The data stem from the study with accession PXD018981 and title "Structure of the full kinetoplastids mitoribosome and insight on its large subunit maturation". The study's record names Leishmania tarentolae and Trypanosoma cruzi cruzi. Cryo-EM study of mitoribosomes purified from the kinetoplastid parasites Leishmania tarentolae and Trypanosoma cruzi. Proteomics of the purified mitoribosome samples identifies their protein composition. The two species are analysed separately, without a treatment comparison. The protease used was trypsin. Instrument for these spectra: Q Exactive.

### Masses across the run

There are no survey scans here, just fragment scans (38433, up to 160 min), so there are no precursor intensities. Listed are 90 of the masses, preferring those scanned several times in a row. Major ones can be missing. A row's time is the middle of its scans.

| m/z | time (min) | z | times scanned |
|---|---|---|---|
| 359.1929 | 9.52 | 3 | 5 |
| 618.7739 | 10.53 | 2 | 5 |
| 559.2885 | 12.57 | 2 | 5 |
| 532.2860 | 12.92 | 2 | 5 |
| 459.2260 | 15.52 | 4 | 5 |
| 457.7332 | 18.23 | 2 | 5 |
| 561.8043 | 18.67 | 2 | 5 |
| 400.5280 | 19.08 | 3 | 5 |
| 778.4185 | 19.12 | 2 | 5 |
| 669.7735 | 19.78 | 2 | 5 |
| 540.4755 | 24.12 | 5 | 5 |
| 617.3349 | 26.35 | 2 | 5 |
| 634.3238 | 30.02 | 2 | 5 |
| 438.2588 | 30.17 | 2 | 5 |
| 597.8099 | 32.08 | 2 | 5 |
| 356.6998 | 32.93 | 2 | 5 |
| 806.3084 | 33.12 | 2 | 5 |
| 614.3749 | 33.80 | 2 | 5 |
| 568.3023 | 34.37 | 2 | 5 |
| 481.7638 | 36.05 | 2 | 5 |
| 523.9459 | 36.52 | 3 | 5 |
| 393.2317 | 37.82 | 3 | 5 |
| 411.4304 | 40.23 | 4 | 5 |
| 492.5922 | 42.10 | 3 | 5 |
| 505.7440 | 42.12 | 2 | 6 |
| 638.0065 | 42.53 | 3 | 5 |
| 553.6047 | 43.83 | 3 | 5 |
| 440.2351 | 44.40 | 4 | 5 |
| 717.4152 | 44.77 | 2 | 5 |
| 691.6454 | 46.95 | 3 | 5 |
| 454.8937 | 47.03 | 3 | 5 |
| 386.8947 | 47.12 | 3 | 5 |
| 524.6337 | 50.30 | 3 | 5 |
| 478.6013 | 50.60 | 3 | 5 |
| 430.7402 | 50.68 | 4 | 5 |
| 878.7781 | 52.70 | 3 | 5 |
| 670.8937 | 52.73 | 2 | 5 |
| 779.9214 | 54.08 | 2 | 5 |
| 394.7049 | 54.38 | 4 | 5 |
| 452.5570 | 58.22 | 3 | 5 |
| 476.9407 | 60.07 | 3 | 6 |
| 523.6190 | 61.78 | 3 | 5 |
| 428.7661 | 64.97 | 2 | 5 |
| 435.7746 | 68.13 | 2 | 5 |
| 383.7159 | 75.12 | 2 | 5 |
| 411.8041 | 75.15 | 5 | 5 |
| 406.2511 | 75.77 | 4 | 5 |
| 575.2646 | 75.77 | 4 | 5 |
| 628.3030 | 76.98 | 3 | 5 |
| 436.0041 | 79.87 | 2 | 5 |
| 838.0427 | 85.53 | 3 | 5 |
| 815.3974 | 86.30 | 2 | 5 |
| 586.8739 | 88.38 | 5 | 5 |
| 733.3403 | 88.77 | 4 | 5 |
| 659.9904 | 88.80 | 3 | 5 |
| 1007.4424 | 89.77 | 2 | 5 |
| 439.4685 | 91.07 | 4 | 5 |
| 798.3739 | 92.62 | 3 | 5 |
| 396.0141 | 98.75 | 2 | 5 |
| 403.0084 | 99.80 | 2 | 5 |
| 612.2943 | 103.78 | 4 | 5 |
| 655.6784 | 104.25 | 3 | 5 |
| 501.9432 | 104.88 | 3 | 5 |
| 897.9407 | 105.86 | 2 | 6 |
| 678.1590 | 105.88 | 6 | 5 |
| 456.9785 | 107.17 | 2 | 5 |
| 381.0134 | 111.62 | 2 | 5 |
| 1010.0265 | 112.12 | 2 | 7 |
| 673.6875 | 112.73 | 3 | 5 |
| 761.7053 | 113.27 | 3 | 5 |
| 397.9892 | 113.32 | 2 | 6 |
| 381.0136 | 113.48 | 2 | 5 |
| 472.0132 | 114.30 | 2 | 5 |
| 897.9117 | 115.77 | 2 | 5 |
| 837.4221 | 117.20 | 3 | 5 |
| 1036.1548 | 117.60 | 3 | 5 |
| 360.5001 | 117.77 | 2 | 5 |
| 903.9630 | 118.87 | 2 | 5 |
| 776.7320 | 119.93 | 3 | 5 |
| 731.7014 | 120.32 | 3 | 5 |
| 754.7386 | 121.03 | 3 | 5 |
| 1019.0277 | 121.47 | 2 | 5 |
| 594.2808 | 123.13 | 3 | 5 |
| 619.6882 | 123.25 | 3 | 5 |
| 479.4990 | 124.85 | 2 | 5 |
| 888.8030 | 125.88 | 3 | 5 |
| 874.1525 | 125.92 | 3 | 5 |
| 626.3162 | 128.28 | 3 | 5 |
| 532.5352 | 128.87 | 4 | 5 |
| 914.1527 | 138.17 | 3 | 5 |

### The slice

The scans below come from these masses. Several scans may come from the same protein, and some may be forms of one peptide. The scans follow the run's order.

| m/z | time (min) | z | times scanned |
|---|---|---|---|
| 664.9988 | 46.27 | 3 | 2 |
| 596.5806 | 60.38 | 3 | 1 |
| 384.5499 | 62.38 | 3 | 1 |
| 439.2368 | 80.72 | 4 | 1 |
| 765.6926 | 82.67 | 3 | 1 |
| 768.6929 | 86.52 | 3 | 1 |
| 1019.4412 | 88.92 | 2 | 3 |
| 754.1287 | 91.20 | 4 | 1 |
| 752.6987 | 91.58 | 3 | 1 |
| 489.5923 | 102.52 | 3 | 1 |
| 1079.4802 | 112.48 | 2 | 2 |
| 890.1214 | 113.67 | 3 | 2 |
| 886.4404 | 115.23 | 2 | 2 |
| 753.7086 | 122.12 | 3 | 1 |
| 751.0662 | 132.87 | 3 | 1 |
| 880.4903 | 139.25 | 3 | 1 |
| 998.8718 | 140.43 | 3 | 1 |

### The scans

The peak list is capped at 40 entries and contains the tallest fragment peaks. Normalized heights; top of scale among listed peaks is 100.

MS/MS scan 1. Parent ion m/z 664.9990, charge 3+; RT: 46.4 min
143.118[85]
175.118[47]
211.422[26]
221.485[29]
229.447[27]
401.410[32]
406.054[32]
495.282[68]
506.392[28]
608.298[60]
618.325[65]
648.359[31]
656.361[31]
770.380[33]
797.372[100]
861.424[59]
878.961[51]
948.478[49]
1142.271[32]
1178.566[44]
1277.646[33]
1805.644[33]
Interpreted peaks: 175.118 -> y1 | 618.325 -> y5 | 948.478 -> y8 | 1178.566 -> y10 | 1277.646 -> y11 | 797.372 -> y14²⁺ | 861.424 -> y15²⁺ | 608.298 -> y16³⁺ | 143.118 -> a2
Sequence: GITKDNSVTESDKSNLER
Estimated confidence: probable
Protein: CCHC-type domain-containing protein (C3747_111g162, A0A2V2WDS0, Trypanosoma cruzi)

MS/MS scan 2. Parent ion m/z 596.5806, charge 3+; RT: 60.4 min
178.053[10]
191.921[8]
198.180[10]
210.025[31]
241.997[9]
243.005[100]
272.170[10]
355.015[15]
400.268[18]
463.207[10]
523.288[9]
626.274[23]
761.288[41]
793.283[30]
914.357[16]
Interpreted peaks: 463.207 -> y4 | 626.274 -> y5 | 914.357 -> y8 | 761.288 -> b6
Sequence: REEC[Carbamidomethyl]GELGC[Carbamidomethyl]AYC[Carbamidomethyl]GAR
Estimated confidence: probable
Protein: CCHC-type domain-containing protein (C3747_111g162, A0A2V2WDS0, Trypanosoma cruzi)

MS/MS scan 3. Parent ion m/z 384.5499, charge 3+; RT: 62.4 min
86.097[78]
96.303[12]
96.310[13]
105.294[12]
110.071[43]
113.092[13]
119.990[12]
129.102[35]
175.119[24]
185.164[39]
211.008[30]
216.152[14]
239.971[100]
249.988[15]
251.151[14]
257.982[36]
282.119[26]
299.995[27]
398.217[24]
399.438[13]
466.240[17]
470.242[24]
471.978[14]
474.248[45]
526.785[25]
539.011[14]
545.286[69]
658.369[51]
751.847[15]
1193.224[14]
Interpreted peaks: 175.119 -> y1 | 474.248 -> y4 | 545.286 -> y5 | 658.369 -> y6 | 398.217 -> y7²⁺ | 470.242 -> y9²⁺ | 526.785 -> y10²⁺ | 185.164 -> a2 | 251.151 -> int(HL) | 282.119 -> int(GSH) | 86.097 -> L/I immonium | 110.071 -> H immonium
Sequence: VLGSHLAPMAR
Estimated confidence: secure
Protein: Putative mitochondrial RNA binding complex 1 subunit (C3747_33g250, A0A2V2X415, Trypanosoma cruzi)

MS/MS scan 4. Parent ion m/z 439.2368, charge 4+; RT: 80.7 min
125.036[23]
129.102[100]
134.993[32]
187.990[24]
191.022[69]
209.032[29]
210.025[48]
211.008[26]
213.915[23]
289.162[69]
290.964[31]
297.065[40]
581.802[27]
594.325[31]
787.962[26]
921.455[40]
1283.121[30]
Interpreted peaks: none
Sequence: not identified

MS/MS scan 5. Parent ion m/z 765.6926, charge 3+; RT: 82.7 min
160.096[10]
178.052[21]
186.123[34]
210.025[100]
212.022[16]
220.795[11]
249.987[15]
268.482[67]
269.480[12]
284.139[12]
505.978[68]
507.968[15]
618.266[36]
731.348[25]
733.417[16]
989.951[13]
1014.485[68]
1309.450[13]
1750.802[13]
Interpreted peaks: 618.266 -> y5 | 731.348 -> y6 | 1014.485 -> y8 | 989.951 -> y17²⁺ | 186.123 -> b2
Sequence: GKMTGQEDVTPHPWIGPEC[Carbamidomethyl]R
Estimated confidence: probable
Protein: CCHC-type domain-containing protein (C3747_111g162, A0A2V2WDS0, Trypanosoma cruzi)

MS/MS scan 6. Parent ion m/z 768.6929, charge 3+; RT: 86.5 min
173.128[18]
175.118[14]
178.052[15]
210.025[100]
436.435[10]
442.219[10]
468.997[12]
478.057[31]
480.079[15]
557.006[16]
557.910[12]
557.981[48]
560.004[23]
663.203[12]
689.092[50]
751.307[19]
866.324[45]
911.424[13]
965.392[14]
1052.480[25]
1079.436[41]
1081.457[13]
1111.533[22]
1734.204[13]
Interpreted peaks: 175.118 -> y1 | 751.307 -> y6 | 866.324 -> y7 | 965.392 -> y8 | 1079.436 -> y9 | 1111.533 -> b10 | 173.128 -> a2
Sequence: VTPDREAVNEINVDC[Carbamidomethyl]SDVDR at M+1
Estimated confidence: probable
Protein: CCHC-type domain-containing protein (C3747_111g162, A0A2V2WDS0, Trypanosoma cruzi)

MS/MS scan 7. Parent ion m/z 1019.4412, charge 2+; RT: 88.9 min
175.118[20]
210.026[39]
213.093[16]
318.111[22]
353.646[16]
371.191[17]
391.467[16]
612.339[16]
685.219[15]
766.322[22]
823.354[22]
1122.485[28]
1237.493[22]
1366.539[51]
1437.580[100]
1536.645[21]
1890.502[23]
Interpreted peaks: 175.118 -> y1 | 766.322 -> y6 | 823.354 -> y7 | 1122.485 -> y10 | 1237.493 -> y11 | 1366.539 -> y12 | 1437.580 -> y13 | 1536.645 -> y14 | 318.111 -> int(AMD) | 371.191 -> int(AVAE)
Sequence: LAMDAVAEDNNAGGC[Carbamidomethyl]TIC[Carbamidomethyl]R
Estimated confidence: probable
Protein: CCHC-type domain-containing protein (C3747_111g162, A0A2V2WDS0, Trypanosoma cruzi)

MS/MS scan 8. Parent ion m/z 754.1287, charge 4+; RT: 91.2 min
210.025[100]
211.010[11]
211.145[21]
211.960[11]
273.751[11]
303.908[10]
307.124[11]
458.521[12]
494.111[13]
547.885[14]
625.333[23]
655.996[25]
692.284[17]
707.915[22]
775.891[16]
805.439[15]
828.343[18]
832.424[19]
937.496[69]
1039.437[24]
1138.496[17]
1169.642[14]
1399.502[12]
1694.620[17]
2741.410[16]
Interpreted peaks: 805.439 -> y7 | 775.891 -> y15²⁺ | 832.424 -> y16²⁺ | 937.496 -> y18²⁺ | 625.333 -> y18³⁺ | 828.343 -> b7 | 1039.437 -> b10 | 1138.496 -> b11
Sequence: GHVWSTC[Carbamidomethyl]PGGVPLISNEAGSTVEGEKSKK at M+2
Estimated confidence: uncertain
Protein: CCHC-type domain-containing protein (C3747_111g162, A0A2V2WDS0, Trypanosoma cruzi), if the peptide is right

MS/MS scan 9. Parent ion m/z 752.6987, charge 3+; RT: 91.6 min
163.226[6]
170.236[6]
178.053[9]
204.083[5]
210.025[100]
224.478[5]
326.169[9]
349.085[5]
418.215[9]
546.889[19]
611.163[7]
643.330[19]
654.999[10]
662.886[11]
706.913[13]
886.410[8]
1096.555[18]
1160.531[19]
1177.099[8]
Interpreted peaks: 418.215 -> y3 | 643.330 -> y5 | 886.410 -> y7 | 1096.555 -> y9 | 1160.531 -> b12 | 326.169 -> int(PLD)
Sequence: ALTPHPDGNEGAPLDQPQWGR
Estimated confidence: uncertain
Protein: CCHC-type domain-containing protein (C3747_111g162, A0A2V2WDS0, Trypanosoma cruzi), if the peptide is right

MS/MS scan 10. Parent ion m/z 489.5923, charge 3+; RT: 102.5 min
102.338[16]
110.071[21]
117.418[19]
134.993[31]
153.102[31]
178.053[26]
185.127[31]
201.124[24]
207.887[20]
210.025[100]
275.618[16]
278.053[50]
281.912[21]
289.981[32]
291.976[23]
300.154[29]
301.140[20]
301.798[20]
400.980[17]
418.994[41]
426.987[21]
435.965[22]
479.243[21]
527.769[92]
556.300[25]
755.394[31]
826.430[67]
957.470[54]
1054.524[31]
Interpreted peaks: 556.300 -> y4 | 755.394 -> y6 | 826.430 -> y7 | 957.470 -> y8 | 479.243 -> y8²⁺ | 1054.524 -> y9 | 527.769 -> y9²⁺ | 185.127 -> b2 | 300.154 -> b3 | 110.071 -> H immonium
Sequence: IADLPMAAQHMLR
Estimated confidence: secure
Protein: CCHC-type domain-containing protein (C3747_111g162, A0A2V2WDS0, Trypanosoma cruzi)

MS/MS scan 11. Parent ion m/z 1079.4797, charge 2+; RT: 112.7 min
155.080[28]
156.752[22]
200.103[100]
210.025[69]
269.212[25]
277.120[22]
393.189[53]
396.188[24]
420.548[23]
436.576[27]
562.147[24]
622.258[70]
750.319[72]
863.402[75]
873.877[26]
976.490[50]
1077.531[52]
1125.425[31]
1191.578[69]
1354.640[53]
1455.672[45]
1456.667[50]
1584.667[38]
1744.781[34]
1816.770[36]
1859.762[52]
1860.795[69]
Interpreted peaks: 393.189 -> y3 | 622.258 -> y5 | 750.319 -> y6 | 863.402 -> y7 | 976.490 -> y8 | 1077.531 -> y9 | 1191.578 -> y10 | 1354.640 -> y11 | 1455.672 -> y12 | 1744.781 -> y14 | 1859.762 -> y15 | 200.103 -> b3 | 396.188 -> b5-H2O | 1456.667 -> y12 M+1
Sequence: GAAVDC[Carbamidomethyl]ETYNTLLQNDSMR
Estimated confidence: secure
Protein: CCHC-type domain-containing protein (C3747_111g162, A0A2V2WDS0, Trypanosoma cruzi)

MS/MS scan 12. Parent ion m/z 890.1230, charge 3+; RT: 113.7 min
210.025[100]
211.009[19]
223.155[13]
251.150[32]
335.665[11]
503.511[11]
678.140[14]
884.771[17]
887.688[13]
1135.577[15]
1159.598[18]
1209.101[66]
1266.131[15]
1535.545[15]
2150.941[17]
Interpreted peaks: 1159.598 -> y11 | 1135.577 -> y22²⁺ | 1209.101 -> y23²⁺ | 251.150 -> b2 | 223.155 -> a2
Sequence: HLFSASPRDTPAVEPTDVSDSLLGR at M+1
Estimated confidence: uncertain
Protein: CCHC-type domain-containing protein (C3747_111g162, A0A2V2WDS0, Trypanosoma cruzi), if the peptide is right

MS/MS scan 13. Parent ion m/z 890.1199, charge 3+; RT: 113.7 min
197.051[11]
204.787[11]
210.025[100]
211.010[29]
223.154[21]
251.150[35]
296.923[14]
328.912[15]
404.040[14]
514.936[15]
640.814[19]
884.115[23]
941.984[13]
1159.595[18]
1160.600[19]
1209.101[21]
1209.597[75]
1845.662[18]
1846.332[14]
Interpreted peaks: 1159.595 -> y11 | 1209.101 -> y23²⁺ | 251.150 -> b2 | 1209.597 -> b11 | 223.154 -> a2 | 884.115 -> precursor-NH3³⁺ | 1160.600 -> y11 M+1
Sequence: HLFSASPRDTPAVEPTDVSDSLLGR at M+1
Estimated confidence: uncertain
Protein: CCHC-type domain-containing protein (C3747_111g162, A0A2V2WDS0, Trypanosoma cruzi), if the peptide is right

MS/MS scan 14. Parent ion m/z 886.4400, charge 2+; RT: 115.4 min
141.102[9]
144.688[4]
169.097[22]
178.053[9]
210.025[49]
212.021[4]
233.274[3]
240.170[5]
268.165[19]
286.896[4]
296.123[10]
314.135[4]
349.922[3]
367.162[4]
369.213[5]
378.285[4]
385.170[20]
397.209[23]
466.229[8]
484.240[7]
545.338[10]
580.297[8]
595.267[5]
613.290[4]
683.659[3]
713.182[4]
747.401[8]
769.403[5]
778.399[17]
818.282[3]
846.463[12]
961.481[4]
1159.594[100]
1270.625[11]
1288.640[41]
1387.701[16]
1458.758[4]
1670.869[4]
Interpreted peaks: 545.338 -> y5 | 747.401 -> y7 | 846.463 -> y8 | 961.481 -> y9 | 1159.594 -> y11 | 580.297 -> y11²⁺ | 1288.640 -> y12 | 1387.701 -> y13 | 1458.758 -> y14 | 778.399 -> y15²⁺ | 314.135 -> b3 | 385.170 -> b4 | 484.240 -> b5 | 613.290 -> b6 | 1270.625 -> y12-H2O | 769.403 -> y15-H2O²⁺ | 296.123 -> b3-H2O | 367.162 -> b4-H2O | 466.229 -> b5-H2O | 595.267 -> b6-H2O | 141.102 -> int(PA-CO) | 169.097 -> int(PA) | 268.165 -> int(PAV) | 369.213 -> int(TPAV) | 397.209 -> int(PAVE)
Sequence: DTPAVEPTDVSDSLLGR
Estimated confidence: secure
Protein: CCHC-type domain-containing protein (C3747_111g162, A0A2V2WDS0, Trypanosoma cruzi)

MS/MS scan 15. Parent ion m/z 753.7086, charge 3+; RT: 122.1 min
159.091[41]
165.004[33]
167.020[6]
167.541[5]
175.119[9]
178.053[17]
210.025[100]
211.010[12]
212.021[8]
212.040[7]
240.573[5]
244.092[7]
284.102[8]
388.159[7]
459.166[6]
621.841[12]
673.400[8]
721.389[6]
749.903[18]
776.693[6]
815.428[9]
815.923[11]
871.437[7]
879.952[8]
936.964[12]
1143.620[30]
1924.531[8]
Interpreted peaks: 175.119 -> y1 | 673.400 -> y5 | 1143.620 -> y10 | 621.841 -> y11²⁺ | 721.389 -> y13²⁺ | 749.903 -> y14²⁺ | 815.428 -> y15²⁺ | 879.952 -> y16²⁺ | 936.964 -> y17²⁺ | 871.437 -> y16-NH3²⁺ | 388.159 -> int(SWN) | 159.091 -> W immonium | 815.923 -> y15²⁺ M+1
Sequence: LSWNEMGAQVGGQLDKEQLR
Estimated confidence: probable
Protein: CCHC-type domain-containing protein (C3747_111g162, A0A2V2WDS0, Trypanosoma cruzi)

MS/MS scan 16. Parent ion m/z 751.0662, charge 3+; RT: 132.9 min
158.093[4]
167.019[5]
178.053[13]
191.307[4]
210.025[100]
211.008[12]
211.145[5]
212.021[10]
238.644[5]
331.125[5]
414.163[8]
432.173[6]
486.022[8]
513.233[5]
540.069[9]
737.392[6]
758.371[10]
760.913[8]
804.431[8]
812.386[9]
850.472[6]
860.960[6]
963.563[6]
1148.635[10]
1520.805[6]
Interpreted peaks: 737.392 -> y6 | 850.472 -> y7 | 963.563 -> y8 | 1148.635 -> y10 | 1520.805 -> y13 | 760.913 -> y13²⁺ | 804.431 -> y14²⁺ | 860.960 -> y15²⁺ | 331.125 -> b3 | 432.173 -> b4 | 414.163 -> b4-H2O | 513.233 -> b5-H2O
Sequence: SDQTVLSPFQANLIADTFRK
Estimated confidence: probable
Protein: Putative mitochondrial RNA binding complex 1 subunit (C3747_33g250, A0A2V2X415, Trypanosoma cruzi)

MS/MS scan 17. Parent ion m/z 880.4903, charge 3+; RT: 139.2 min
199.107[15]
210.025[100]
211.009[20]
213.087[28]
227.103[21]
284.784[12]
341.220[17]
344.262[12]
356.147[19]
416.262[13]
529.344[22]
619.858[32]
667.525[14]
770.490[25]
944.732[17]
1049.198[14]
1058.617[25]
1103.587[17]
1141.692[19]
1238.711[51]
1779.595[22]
Interpreted peaks: 416.262 -> y3 | 529.344 -> y4 | 770.490 -> y6 | 1238.711 -> y10 | 619.858 -> y10²⁺ | 341.220 -> b3 | 1058.617 -> b9 | 1103.587 -> b19-H2O²⁺ | 356.147 -> int(PEE)
Sequence: VLQFVKEITPDMPEELQILLQR
Estimated confidence: probable
Protein: Putative mitochondrial RNA binding complex 1 subunit (C3747_33g250, A0A2V2X415, Trypanosoma cruzi)

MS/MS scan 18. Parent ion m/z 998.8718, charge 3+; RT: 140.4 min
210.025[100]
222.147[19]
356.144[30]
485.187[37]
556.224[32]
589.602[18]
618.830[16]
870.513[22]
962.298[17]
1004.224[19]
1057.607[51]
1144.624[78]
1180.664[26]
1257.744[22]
Interpreted peaks: 1057.607 -> y9 | 1144.624 -> y10 | 1257.744 -> y11 | 1180.664 -> b12 | 356.144 -> int(PEE) | 485.187 -> int(PEEE) | 556.224 -> int(PEEEA)
Sequence: VGIISTPNEVAVPEEEAISPESLIMVLR at M+2
Estimated confidence: uncertain
Protein: Putative mitochondrial RNA binding complex 1 subunit (C3747_33g250, A0A2V2X415, Trypanosoma cruzi), if the peptide is right

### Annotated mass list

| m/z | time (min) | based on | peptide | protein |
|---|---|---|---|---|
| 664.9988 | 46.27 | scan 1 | GITKDNSVTESDKSNLER | CCHC-type domain-containing protein (A0A2V2WDS0) |
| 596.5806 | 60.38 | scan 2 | REEC[Carbamidomethyl]GELGC[Carbamidomethyl]AYC[Carbamidomethyl]GAR | CCHC-type domain-containing protein (A0A2V2WDS0) |
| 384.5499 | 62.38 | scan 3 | VLGSHLAPMAR | Putative mitochondrial RNA binding complex 1 subunit (A0A2V2X415) |
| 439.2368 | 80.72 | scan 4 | unknown | - |
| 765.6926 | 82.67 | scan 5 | GKMTGQEDVTPHPWIGPEC[Carbamidomethyl]R | CCHC-type domain-containing protein (A0A2V2WDS0) |
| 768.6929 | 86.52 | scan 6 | VTPDREAVNEINVDC[Carbamidomethyl]SDVDR at M+1 | CCHC-type domain-containing protein (A0A2V2WDS0) |
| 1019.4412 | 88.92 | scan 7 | LAMDAVAEDNNAGGC[Carbamidomethyl]TIC[Carbamidomethyl]R | CCHC-type domain-containing protein (A0A2V2WDS0) |
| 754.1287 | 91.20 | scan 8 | GHVWSTC[Carbamidomethyl]PGGVPLISNEAGSTVEGEKSKK at M+2 (uncertain) | CCHC-type domain-containing protein (A0A2V2WDS0), if the peptide is right |
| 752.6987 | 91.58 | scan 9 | ALTPHPDGNEGAPLDQPQWGR (uncertain) | CCHC-type domain-containing protein (A0A2V2WDS0), if the peptide is right |
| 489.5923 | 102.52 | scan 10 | IADLPMAAQHMLR | CCHC-type domain-containing protein (A0A2V2WDS0) |
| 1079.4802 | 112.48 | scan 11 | GAAVDC[Carbamidomethyl]ETYNTLLQNDSMR | CCHC-type domain-containing protein (A0A2V2WDS0) |
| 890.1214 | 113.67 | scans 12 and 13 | HLFSASPRDTPAVEPTDVSDSLLGR at M+1 (uncertain) | CCHC-type domain-containing protein (A0A2V2WDS0), if the peptide is right |
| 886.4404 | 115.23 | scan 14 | DTPAVEPTDVSDSLLGR | CCHC-type domain-containing protein (A0A2V2WDS0) |
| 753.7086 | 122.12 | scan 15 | LSWNEMGAQVGGQLDKEQLR | CCHC-type domain-containing protein (A0A2V2WDS0) |
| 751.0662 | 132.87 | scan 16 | SDQTVLSPFQANLIADTFRK | Putative mitochondrial RNA binding complex 1 subunit (A0A2V2X415) |
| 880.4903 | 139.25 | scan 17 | VLQFVKEITPDMPEELQILLQR | Putative mitochondrial RNA binding complex 1 subunit (A0A2V2X415) |
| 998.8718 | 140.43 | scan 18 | VGIISTPNEVAVPEEEAISPESLIMVLR at M+2 (uncertain) | Putative mitochondrial RNA binding complex 1 subunit (A0A2V2X415), if the peptide is right |

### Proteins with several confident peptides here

- Scans 1, 2, 5, 6, 7, 10, 11, 14 and 15: 9 peptides of CCHC-type domain-containing protein (C3747_111g162, A0A2V2WDS0, Trypanosoma cruzi). These scans cover residues 63-79, 284-322, 331-350, 452-464, 591-609, 631-645, 675-692 and 770-789 of its 886 residues. Scans 8, 9, 12 and 13 may belong here too.
- Scans 3, 16 and 17: 3 peptides of Putative mitochondrial RNA binding complex 1 subunit (C3747_33g250, A0A2V2X415, Trypanosoma cruzi). These scans cover residues 75-94, 470-480 and 512-533 of its 545 residues. Scan 18 may belong here too.